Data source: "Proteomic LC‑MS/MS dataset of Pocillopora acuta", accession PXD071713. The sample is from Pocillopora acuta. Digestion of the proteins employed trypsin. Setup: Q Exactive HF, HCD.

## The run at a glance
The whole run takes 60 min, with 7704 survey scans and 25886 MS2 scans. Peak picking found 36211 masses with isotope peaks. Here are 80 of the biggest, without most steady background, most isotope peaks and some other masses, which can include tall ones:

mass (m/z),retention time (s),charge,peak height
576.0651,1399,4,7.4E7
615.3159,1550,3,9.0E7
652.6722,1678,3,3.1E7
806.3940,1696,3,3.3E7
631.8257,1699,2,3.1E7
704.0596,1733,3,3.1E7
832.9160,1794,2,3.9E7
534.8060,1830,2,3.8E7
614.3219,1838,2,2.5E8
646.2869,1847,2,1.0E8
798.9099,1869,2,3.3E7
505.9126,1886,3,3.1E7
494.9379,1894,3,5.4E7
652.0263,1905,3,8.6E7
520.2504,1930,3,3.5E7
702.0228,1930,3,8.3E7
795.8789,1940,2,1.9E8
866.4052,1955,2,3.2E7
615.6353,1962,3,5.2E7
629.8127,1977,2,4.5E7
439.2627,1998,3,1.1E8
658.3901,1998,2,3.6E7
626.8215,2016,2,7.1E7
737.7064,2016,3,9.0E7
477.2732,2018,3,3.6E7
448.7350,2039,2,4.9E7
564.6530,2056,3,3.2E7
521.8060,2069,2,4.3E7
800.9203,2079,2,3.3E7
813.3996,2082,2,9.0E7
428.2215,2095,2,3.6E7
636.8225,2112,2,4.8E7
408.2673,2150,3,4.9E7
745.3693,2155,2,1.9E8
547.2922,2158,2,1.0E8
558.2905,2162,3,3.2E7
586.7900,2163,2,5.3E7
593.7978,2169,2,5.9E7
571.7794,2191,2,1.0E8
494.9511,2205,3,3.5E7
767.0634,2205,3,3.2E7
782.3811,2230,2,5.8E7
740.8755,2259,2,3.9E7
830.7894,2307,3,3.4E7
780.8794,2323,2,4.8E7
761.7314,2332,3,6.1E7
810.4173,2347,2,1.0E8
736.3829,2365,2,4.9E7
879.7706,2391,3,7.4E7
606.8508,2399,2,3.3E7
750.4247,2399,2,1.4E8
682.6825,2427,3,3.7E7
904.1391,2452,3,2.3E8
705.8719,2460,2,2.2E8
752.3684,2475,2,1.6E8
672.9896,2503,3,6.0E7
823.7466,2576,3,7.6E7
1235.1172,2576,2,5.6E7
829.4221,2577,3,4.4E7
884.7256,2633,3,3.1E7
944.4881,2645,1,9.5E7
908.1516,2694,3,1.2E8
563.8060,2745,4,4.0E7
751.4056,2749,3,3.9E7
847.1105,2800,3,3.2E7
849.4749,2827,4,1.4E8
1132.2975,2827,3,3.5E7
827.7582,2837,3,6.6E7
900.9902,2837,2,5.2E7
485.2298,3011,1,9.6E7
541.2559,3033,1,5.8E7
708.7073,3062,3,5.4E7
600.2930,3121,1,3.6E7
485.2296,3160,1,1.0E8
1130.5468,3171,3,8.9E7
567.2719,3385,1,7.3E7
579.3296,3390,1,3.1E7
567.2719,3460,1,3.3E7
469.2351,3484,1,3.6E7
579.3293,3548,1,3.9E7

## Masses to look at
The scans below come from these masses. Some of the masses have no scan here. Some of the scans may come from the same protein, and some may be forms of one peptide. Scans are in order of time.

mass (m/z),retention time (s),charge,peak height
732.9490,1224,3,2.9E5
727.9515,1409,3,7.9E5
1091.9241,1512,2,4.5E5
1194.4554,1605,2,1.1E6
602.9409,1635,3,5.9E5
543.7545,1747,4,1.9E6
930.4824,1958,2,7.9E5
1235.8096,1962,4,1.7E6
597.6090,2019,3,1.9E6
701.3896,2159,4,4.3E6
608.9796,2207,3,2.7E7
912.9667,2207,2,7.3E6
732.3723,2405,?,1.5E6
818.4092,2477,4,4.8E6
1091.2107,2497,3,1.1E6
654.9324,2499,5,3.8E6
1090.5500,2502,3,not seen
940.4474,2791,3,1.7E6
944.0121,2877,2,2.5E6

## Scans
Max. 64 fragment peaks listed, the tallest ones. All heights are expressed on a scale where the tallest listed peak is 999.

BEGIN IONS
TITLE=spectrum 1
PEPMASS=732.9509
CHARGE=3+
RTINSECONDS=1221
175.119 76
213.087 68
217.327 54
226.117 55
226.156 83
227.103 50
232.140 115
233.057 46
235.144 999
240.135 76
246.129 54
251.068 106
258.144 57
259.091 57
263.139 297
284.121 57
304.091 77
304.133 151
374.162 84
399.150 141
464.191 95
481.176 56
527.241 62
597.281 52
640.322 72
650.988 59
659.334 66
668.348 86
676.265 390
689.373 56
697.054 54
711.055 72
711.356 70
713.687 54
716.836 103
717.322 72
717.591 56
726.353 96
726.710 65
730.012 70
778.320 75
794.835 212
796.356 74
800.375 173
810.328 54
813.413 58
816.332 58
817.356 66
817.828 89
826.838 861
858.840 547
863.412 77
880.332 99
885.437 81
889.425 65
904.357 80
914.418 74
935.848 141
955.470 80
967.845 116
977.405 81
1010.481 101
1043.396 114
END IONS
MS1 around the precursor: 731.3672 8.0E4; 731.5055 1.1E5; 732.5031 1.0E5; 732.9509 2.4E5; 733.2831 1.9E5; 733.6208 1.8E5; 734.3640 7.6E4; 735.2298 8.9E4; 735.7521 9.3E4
Assigned peaks: 175.119 y1 | 232.140 y2 | 464.191 y4 | 676.265 y6 | 880.332 y8 | 1043.396 y9 | 858.840 y15 2+ | 967.845 y17 2+ | 263.139 b2 | 481.176 b4 | 816.332 y8-CH4SO | 826.838 y15-CH4SO 2+ | 235.144 a2 | 284.121 int PGE | 399.150 int DPGE
Putative peptide: YVCDPGEDKM[+15.9949]YGM[+15.9949]PDCEGR
Reliability: 90%
Close rivals: nothing close

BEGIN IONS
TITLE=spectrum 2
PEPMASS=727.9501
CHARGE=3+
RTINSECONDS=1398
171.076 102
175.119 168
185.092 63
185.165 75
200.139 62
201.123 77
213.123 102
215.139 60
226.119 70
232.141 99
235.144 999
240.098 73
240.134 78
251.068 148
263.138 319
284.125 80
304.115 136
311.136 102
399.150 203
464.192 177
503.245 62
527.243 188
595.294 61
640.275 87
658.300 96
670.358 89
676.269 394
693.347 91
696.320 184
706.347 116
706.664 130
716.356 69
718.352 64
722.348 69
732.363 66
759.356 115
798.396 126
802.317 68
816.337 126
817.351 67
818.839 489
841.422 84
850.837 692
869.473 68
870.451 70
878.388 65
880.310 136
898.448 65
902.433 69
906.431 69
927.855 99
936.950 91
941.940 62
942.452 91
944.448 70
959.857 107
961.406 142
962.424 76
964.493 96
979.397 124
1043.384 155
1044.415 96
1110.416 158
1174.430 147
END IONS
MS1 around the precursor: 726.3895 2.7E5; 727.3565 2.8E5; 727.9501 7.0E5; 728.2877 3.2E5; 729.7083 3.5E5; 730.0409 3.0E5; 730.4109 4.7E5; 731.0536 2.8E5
Assigned peaks: 175.119 y1 | 232.141 y2 | 464.192 y4 | 676.269 y6 | 1043.384 y9 | 1174.430 y10 | 802.317 y14 2+ | 850.837 y15 2+ | 959.857 y17 2+ | 263.138 b2 | 979.397 y9-CH4SO | 818.839 y15-CH4SO 2+ | 927.855 y17-CH4SO 2+ | 235.144 a2 | 284.125 int PGE | 399.150 int DPGE | 527.243 int PGEDK
Putative peptide: YVCDPGEDKMYGM[+15.9949]PDCEGR selected as M+1
Reliability: 90%
Close rivals: nothing close

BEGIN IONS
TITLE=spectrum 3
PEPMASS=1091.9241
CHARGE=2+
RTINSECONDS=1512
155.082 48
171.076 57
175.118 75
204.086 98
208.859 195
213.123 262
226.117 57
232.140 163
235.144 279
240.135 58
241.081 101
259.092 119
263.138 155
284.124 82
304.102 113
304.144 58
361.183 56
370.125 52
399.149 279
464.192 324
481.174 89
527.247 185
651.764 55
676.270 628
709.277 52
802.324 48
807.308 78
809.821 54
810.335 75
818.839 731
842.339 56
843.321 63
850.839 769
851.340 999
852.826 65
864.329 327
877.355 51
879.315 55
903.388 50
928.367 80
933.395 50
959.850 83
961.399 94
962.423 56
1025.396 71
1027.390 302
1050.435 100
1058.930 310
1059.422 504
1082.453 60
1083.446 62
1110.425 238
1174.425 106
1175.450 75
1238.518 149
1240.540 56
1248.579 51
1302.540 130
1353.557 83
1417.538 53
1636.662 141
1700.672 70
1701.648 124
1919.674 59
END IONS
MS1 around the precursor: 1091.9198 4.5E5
Assigned peaks: 175.118 y1 | 232.140 y2 | 361.183 y3 | 464.192 y4 | 676.270 y6 | 807.308 y7 | 864.329 y8 | 1027.390 y9 | 1174.425 y10 | 1302.540 y11 | 651.764 y11 2+ | 1417.538 y12 | 709.277 y12 2+ | 802.324 y14 2+ | 1700.672 y15 | 850.839 y15 2+ | 959.850 y17 2+ | 263.138 b2 | 481.174 b4 | 879.315 b8 | 1110.425 y10-CH4SO | 1238.518 y11-CH4SO | 1353.557 y12-CH4SO | 1636.662 y15-CH4SO | 818.839 y15-CH4SO 2+ | 235.144 a2 | 284.124 int PGE | 399.149 int DPGE | 527.247 int PGEDK | 851.340 y15 2+ isotope
Putative peptide: YVCDPGEDKM[+15.9949]YGMPDCEGR selected as M+2
Reliability: 90%
Close rivals: nothing close

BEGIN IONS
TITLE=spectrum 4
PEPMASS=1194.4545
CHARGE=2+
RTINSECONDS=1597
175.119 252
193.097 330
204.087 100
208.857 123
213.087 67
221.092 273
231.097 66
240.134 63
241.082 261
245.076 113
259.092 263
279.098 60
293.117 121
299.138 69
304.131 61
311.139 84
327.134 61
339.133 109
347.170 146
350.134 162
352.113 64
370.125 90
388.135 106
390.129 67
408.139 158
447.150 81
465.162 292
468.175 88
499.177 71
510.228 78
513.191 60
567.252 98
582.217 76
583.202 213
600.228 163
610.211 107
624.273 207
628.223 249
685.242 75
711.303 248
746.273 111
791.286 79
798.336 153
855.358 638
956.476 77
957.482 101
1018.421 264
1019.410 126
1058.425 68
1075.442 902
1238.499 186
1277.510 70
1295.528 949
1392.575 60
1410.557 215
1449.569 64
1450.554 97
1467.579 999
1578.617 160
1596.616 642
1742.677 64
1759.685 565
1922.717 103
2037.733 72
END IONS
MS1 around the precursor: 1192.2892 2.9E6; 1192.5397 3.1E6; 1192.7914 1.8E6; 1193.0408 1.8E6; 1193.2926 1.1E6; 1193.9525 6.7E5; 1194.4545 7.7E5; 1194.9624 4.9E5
Assigned peaks: 175.119 y1 | 347.170 y3 | 510.228 y4 | 567.252 y5 | 624.273 y6 | 711.303 y7 | 798.336 y8 | 855.358 y9 | 1018.421 y10 | 1075.442 y11 | 1238.499 y12 | 1295.528 y13 | 1410.557 y14 | 1467.579 y15 | 1596.616 y16 | 1759.685 y17 | 221.092 b2 | 350.134 b3 | 465.162 b4 | 628.223 b5 | 791.286 b6 | 1058.425 y11-NH3 | 1277.510 y13-H2O | 1449.569 y15-H2O | 1450.554 y15-NH3 | 1578.617 y16-H2O | 447.150 b4-H2O | 610.211 b5-H2O | 193.097 a2 | 600.228 a5 | 245.076 int ED | 279.098 int DY | 299.138 int YY-CO | 327.134 int YY | 390.129 int YED-H2O | 408.139 int YED
Putative peptide: GYEDYYEGDGYGYGSSGGYGDR selected as M+1
Reliability: 99%
Close rivals: nothing close

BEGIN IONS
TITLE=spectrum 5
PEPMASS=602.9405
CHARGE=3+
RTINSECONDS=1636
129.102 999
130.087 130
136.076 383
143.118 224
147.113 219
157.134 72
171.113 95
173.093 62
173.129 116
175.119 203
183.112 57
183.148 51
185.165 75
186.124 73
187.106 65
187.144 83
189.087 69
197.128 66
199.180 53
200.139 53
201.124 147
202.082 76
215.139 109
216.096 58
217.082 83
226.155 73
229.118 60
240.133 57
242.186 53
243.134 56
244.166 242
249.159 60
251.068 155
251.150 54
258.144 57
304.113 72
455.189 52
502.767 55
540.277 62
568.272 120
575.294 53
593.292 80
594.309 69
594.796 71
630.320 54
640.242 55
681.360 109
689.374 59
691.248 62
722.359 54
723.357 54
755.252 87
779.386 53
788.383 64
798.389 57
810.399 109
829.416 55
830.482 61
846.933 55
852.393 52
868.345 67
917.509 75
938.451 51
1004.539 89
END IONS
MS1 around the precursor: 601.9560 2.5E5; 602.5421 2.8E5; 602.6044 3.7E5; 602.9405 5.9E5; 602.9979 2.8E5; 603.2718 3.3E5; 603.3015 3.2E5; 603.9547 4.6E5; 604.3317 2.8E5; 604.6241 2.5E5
Assigned peaks: 147.113 y1 | 640.242 y5 | 868.345 y7 | 217.082 b2 | 455.189 b4 | 568.272 b5 | 681.360 b6 | 810.399 b7 | 938.451 b8 | 129.102 y1-H2O | 130.087 y1-NH3 | 258.144 y2-H2O | 189.087 a2 | 540.277 a5
Putative peptide: SETHLIEQLDNM[+15.9949]CEK selected as M+1
Reliability: 90%
Close rivals: nothing close

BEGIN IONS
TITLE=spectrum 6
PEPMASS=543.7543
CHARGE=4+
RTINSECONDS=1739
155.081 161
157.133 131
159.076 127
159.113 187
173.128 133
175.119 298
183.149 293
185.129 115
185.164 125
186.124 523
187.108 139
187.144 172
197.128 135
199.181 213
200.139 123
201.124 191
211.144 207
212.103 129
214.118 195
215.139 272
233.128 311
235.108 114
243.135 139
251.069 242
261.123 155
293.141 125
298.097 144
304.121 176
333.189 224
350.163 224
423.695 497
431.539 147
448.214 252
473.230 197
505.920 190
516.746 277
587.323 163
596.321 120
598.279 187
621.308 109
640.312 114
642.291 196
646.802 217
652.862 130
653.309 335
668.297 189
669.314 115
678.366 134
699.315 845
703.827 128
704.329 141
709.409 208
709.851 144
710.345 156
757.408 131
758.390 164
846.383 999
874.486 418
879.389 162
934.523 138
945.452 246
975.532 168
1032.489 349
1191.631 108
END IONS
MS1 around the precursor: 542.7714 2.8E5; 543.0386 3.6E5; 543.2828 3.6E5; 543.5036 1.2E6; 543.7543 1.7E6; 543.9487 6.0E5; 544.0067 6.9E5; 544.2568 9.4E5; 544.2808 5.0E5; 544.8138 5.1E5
Assigned peaks: none
Putative peptide: no confident match

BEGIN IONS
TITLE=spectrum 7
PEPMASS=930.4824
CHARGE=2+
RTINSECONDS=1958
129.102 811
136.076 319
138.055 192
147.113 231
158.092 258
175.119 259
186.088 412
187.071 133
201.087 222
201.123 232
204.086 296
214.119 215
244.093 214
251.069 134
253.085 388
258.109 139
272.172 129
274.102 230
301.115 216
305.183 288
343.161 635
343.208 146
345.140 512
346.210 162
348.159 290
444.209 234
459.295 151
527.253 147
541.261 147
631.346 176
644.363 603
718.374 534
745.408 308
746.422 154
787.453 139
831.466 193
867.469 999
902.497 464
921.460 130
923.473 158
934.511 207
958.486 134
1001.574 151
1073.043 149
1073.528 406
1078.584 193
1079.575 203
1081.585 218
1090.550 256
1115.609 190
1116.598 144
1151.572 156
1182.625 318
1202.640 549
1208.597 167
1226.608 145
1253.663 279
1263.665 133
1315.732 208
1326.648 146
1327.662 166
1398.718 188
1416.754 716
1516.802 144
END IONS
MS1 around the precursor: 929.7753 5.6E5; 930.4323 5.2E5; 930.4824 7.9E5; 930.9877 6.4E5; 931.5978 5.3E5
Assigned peaks: 147.113 y1 | 346.210 y3 | 459.295 y4 | 631.346 y6 | 718.374 y7 | 831.466 y8 | 902.497 y9 | 1001.574 y10 | 1115.609 y11 | 1202.640 y12 | 1315.732 y13 | 1416.754 y14 | 274.102 b3 | 345.140 b4 | 444.209 b5 | 958.486 b10 | 129.102 y1-H2O | 527.253 b6-H2O | 258.109 int GEA
Putative peptide: SGEAVTLSNVAISGDIAQK
Reliability: 90%
Close rivals: nothing close
Probably co-isolated: VNEVYATFFTSKQPAR, 2+, precursor 929.48. Ions: 175.119 y1 | 214.119 b2 | 343.161 b3 | 343.208 y3 | 934.511 y8 | 1081.585 y9 | 1182.625 y10 | 1253.663 y11

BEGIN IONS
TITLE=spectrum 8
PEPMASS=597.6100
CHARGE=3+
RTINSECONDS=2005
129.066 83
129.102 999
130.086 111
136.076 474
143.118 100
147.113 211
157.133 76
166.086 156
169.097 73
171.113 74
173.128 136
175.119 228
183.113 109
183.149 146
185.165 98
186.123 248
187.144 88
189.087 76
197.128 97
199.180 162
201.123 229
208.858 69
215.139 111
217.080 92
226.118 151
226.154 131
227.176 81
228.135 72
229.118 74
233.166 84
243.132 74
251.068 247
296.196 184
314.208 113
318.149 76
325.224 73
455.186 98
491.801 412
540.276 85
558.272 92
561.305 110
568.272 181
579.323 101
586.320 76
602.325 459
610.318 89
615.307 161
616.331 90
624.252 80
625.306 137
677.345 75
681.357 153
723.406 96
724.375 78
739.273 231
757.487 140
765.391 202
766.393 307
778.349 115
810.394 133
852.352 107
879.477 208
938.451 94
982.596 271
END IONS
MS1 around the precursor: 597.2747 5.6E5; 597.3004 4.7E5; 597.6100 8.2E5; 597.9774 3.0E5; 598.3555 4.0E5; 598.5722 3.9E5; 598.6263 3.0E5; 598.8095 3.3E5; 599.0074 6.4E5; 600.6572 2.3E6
Assigned peaks: 147.113 y1 | 624.252 y5 | 739.273 y6 | 852.352 y7 | 217.080 b2 | 455.186 b4 | 568.272 b5 | 681.357 b6 | 810.394 b7 | 938.451 b8 | 129.102 y1-H2O | 130.086 y1-NH3 | 189.087 a2 | 540.276 a5
Putative peptide: SETHLIEQLDNMCEK selected as M+1
Reliability: 90%
Close rivals: nothing close

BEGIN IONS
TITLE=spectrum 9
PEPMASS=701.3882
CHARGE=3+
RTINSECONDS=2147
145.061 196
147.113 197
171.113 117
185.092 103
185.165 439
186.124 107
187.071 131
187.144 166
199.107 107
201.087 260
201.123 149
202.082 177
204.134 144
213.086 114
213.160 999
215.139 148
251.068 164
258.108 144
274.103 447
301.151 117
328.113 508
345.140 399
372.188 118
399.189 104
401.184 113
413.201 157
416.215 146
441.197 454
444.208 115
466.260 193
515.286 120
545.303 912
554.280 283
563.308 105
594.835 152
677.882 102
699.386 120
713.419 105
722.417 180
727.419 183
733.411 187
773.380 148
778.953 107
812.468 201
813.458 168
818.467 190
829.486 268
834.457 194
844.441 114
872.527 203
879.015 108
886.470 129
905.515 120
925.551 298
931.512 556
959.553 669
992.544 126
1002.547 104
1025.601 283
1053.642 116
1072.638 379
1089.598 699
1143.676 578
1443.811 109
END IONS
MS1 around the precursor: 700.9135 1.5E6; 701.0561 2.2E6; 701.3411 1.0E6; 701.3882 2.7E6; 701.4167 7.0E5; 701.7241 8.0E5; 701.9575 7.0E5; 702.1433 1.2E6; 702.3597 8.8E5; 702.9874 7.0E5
Assigned peaks: 147.113 y1 | 872.527 y8 | 959.553 y9 | 1072.638 y10 | 1143.676 y11 | 1443.811 y14 | 722.417 y14 2+ | 778.953 y15 2+ | 829.486 y16 2+ | 879.015 y17 2+ | 145.061 b2 | 274.103 b3 | 345.140 b4 | 444.208 b5 | 905.515 y18-H2O 2+ | 416.215 a5 | 258.108 int GEA | 301.151 int SNV | 372.188 int SNVA
Putative peptide: SGEAVTLSNVAISGDIAQKLK selected as M+1
Reliability: 99%
Close rivals: nothing close

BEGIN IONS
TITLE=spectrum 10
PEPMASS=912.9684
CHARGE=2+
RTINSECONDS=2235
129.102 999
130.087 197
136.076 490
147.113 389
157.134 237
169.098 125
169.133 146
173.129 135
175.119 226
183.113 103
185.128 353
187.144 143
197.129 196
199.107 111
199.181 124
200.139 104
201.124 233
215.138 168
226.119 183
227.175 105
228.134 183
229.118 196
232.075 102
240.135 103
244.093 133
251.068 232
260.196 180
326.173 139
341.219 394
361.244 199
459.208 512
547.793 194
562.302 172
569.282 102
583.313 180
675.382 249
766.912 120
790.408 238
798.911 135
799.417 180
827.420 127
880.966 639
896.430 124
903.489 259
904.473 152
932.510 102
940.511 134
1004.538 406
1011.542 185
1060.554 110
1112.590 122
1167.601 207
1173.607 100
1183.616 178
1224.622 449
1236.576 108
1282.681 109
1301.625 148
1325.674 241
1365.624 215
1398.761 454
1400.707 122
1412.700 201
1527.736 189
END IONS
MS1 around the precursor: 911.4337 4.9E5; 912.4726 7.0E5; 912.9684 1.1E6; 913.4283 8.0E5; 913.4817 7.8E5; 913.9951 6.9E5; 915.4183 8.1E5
Assigned peaks: 175.119 y1 | 562.302 y5 | 675.382 y6 | 790.408 y7 | 903.489 y8 | 1004.538 y9 | 1167.601 y10 | 1224.622 y11 | 1325.674 y12 | 1412.700 y13 | 1527.736 y14 | 185.128 b2 | 583.313 b6-H2O | 157.134 a2 | 136.076 Imm-Y
Putative peptide: ALLDSTGYTLDITTGQR
Reliability: 99%
Close rivals: nothing close

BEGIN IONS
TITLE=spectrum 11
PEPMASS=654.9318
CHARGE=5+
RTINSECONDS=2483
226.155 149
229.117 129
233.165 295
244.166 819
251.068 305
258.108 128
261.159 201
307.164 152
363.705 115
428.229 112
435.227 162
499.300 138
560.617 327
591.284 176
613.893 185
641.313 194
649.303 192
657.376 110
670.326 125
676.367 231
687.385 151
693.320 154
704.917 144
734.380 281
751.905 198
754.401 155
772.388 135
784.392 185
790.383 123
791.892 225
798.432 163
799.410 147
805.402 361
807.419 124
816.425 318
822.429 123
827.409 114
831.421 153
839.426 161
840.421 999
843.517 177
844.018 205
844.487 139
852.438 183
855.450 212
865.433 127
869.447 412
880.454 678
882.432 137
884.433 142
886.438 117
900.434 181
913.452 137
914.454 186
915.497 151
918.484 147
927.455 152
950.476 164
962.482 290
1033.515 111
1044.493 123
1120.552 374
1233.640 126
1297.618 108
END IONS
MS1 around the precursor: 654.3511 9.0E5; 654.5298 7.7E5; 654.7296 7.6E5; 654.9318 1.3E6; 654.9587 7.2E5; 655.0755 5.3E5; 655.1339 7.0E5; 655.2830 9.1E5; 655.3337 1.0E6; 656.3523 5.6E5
Assigned peaks: 244.166 y2 | 676.367 y6 | 805.402 y7 | 918.484 y8 | 1033.515 y9 | 1120.552 y10 | 1233.640 y11 | 641.313 b6 | 754.401 b7 | 855.450 b8 | 428.229 b8 2+ | 900.434 b17 2+ | 784.392 b22 3+ | 226.155 y2-H2O | 914.454 y16-NH3 2+
Putative peptide: NKGHGFITPDDGGKDIFVHISDIEGEFVPK selected as M+2
Reliability: 90%
Close rivals: nothing close

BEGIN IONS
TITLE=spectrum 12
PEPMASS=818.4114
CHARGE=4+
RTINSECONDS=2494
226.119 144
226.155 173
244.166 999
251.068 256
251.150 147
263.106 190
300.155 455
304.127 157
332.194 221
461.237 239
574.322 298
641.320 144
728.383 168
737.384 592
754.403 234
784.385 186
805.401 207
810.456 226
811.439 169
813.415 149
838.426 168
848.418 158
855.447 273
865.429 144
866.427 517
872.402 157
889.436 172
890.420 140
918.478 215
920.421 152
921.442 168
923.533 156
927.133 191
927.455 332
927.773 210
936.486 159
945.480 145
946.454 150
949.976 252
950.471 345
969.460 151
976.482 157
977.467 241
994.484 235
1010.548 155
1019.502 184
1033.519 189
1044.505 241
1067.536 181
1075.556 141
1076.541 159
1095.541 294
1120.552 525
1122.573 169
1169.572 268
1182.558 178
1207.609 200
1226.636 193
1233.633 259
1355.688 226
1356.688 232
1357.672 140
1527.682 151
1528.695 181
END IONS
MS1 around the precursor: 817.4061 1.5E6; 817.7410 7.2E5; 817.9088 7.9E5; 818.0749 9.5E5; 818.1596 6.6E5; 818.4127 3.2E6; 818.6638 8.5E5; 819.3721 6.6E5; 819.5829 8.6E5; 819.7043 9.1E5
Assigned peaks: 244.166 y2 | 805.401 y7 | 918.478 y8 | 1033.519 y9 | 1120.552 y10 | 1233.633 y11 | 1207.609 y22 2+ | 641.320 b6 | 754.403 b7 | 855.447 b8 | 1067.536 b10 | 1182.558 b11 | 949.976 b18 2+ | 784.385 b22 3+ | 927.133 b26 3+ | 226.155 y2-H2O | 226.119 b2-NH3 | 737.384 b7-NH3 | 838.426 b8-NH3 | 813.415 precursor-H2O 4+ | 300.155 int IEG | 950.471 b18 2+ isotope
Putative peptide: NKGHGFITPDDGGKDIFVHISDIEGEFVPK selected as M+2
Reliability: 90%
Close rivals: nothing close

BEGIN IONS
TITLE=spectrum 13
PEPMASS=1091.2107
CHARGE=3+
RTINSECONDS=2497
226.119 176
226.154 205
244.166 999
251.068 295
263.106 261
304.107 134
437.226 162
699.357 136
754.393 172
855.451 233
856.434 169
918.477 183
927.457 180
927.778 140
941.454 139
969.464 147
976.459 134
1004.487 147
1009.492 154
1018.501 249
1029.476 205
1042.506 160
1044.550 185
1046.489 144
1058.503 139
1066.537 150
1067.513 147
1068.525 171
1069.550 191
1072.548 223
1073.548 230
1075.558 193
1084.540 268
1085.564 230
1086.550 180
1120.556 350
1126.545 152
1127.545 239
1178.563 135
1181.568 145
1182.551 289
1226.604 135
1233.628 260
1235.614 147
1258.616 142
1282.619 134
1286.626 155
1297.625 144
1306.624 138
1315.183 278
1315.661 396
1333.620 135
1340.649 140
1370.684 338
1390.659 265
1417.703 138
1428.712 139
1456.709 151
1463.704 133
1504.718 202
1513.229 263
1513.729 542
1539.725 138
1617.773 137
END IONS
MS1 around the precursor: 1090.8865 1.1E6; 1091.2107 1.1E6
Assigned peaks: 244.166 y2 | 918.477 y8 | 1120.556 y10 | 1233.628 y11 | 1370.684 y12 | 1513.729 y28 2+ | 437.226 b4 | 754.393 b7 | 855.451 b8 | 1067.513 b10 | 1182.551 b11 | 1539.725 b15 | 1018.501 b19 2+ | 1463.704 b27 2+ | 1513.229 b28 2+ | 226.154 y2-H2O | 226.119 b2-NH3 | 941.454 b18-NH3 2+ | 1009.492 b19-H2O 2+ | 1066.537 b20-NH3 2+ | 1504.718 b28-NH3 2+ | 1084.540 precursor-NH3 3+ | 1068.525 b10 isotope
Putative peptide: NKGHGFITPDDGGKDIFVHISDIEGEFVPK selected as M+3
Reliability: 90%
Close rivals: nothing close

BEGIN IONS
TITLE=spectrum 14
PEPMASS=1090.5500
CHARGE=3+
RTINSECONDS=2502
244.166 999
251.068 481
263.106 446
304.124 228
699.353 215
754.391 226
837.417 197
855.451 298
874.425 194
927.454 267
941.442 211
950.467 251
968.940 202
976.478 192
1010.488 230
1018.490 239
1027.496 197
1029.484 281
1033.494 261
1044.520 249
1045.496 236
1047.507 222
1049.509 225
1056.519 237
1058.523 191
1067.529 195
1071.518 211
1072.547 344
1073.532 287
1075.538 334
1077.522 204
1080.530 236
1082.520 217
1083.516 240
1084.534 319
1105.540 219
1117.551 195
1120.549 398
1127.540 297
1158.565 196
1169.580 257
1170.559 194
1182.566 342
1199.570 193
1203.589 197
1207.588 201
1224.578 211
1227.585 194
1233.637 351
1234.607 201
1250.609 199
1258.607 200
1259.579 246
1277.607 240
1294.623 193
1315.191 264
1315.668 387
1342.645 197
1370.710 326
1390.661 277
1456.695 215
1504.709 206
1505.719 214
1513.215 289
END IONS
Assigned peaks: 244.166 y2 | 1120.549 y10 | 1233.637 y11 | 1370.710 y12 | 1207.588 y22 2+ | 754.391 b7 | 855.451 b8 | 1067.529 b10 | 1182.566 b11 | 1018.490 b19 2+ | 1513.215 b28 2+ | 1049.509 b10-H2O | 941.442 b18-NH3 2+ | 1504.709 b28-NH3 2+ | 1084.534 precursor-NH3 3+
Putative peptide: NKGHGFITPDDGGKDIFVHISDIEGEFVPK selected as M+1
Reliability: 90%
Close rivals: nothing close

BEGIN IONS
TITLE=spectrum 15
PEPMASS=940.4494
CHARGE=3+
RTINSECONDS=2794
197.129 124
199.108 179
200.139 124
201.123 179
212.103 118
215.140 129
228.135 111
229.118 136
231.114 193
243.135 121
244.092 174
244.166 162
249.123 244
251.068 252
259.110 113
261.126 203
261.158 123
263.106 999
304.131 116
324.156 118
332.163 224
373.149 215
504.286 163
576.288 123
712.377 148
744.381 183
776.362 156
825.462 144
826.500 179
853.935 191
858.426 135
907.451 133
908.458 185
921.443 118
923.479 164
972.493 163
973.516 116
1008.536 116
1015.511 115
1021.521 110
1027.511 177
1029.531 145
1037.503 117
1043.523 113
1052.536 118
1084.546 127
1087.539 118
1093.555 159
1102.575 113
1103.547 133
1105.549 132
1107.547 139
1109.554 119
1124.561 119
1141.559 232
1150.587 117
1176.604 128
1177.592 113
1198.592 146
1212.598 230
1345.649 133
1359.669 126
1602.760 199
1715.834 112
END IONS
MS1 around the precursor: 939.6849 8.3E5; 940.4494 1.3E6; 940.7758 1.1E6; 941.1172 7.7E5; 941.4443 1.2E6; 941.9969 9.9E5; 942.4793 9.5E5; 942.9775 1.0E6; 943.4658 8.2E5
Assigned peaks: 261.158 y2 | 712.377 y6 | 825.462 y7 | 1027.511 y9 | 1141.559 y10 | 1212.598 y11 | 1359.669 y12 | 1602.760 y14 | 1715.834 y15 | 858.426 y15 2+ | 972.493 y17 2+ | 1084.546 y20-NH3 2+ | 259.110 b2-H2O | 373.149 b3-H2O | 1198.592 b11-H2O | 249.123 a2 | 244.092 int DGA
Putative peptide: EFNQDGALEVLDQFANSDLSHVQNK selected as M+1
Reliability: 80%
Close rivals: EFNEDGALEVLEQFGNSDLSHVQNK (prob. 5%)
More than one peptide fits the precursor and some of the fragments.

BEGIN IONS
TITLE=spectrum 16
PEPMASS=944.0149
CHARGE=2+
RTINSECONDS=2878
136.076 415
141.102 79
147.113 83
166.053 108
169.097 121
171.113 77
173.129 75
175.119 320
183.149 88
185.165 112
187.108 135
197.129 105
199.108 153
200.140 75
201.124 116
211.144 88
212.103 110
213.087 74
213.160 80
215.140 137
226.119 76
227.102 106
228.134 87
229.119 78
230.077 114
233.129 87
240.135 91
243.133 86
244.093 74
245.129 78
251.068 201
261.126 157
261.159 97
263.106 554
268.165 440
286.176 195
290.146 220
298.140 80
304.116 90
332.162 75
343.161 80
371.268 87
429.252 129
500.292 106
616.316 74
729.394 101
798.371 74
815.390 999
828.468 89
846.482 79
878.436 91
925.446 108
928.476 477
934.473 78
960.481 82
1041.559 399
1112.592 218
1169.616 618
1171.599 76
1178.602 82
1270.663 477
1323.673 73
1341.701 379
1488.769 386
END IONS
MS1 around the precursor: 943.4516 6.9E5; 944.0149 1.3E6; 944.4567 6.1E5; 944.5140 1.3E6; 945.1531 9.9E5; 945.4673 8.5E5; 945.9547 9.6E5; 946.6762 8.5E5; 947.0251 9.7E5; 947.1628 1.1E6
Assigned peaks: 175.119 y1 | 290.146 y2 | 815.390 y7 | 928.476 y8 | 1041.559 y9 | 1112.592 y10 | 1169.616 y11 | 1270.663 y12 | 1341.701 y13 | 1488.769 y14 | 187.108 b2 | 286.176 b3 | 169.097 b2-H2O | 268.165 b3-H2O | 828.468 b9-H2O | 183.149 int LP-CO | 185.165 int VI-CO | 201.124 int LD-CO | 211.144 int LP | 213.160 int VI | 215.140 int EL-CO | 229.119 int LD | 243.133 int EL | 261.159 int IF | 298.140 int PAE
Putative peptide: VSVIFATGALLPAELDDR
Reliability: 99%
Close rivals: nothing close

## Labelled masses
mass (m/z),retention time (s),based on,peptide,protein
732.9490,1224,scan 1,YVCDPGEDKM[+15.9949]YGM[+15.9949]PDCEGR,P-type domain-containing protein (A0AAU9WMZ0)
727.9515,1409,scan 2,YVCDPGEDKMYGM[+15.9949]PDCEGR selected as M+1,P-type domain-containing protein (A0AAU9WMZ0)
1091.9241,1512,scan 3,YVCDPGEDKM[+15.9949]YGMPDCEGR selected as M+2,P-type domain-containing protein (A0AAU9WMZ0)
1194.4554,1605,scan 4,GYEDYYEGDGYGYGSSGGYGDR selected as M+1,RRM domain-containing protein (A0AAU9WPL6)
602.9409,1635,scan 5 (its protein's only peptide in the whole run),SETHLIEQLDNM[+15.9949]CEK selected as M+1,DUF3456 domain-containing protein (A0A3M6TW48) (rests on one peptide)
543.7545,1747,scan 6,no label,-
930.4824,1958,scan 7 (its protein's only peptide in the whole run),SGEAVTLSNVAISGDIAQK,DUF3456 domain-containing protein (A0A3M6TW48) (rests on one peptide)
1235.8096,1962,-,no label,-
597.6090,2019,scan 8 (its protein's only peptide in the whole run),SETHLIEQLDNMCEK selected as M+1,DUF3456 domain-containing protein (A0A3M6TW48) (rests on one peptide)
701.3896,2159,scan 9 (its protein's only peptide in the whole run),SGEAVTLSNVAISGDIAQKLK selected as M+1,DUF3456 domain-containing protein (A0A3M6TW48) (rests on one peptide)
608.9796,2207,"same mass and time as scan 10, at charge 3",ALLDSTGYTLDITTGQR,RRM domain-containing protein (A0AAU9WPL6)
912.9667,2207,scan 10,ALLDSTGYTLDITTGQR,RRM domain-containing protein (A0AAU9WPL6)
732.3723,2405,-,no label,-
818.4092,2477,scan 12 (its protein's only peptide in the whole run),NKGHGFITPDDGGKDIFVHISDIEGEFVPK selected as M+2,CSD domain-containing protein (A0A3M6V2E1) (rests on one peptide)
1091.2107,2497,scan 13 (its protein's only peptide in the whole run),NKGHGFITPDDGGKDIFVHISDIEGEFVPK selected as M+3,CSD domain-containing protein (A0A3M6V2E1) (rests on one peptide)
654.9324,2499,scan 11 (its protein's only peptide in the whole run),NKGHGFITPDDGGKDIFVHISDIEGEFVPK selected as M+2,CSD domain-containing protein (A0A3M6V2E1) (rests on one peptide)
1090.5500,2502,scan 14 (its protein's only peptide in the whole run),NKGHGFITPDDGGKDIFVHISDIEGEFVPK selected as M+1,CSD domain-containing protein (A0A3M6V2E1) (rests on one peptide)
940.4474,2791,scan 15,EFNQDGALEVLDQFANSDLSHVQNK selected as M+1 (uncertain),-
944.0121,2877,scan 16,VSVIFATGALLPAELDDR,a variant or close relative of RRM domain-containing protein (A0AAU9WPL6)

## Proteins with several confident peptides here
- Scans 4, 10 and 16: 3 peptides of RRM domain-containing protein (PMEA_00009247, A0AAU9WPL6, Pocillopora meandrina) or of its close relatives.
- Scans 5, 7, 8 and 9: 3 peptides of DUF3456 domain-containing protein (pdam_00010611, A0A3M6TW48, Pocillopora damicornis). These scans cover residues 77-91 and 115-135 of its 200 residues.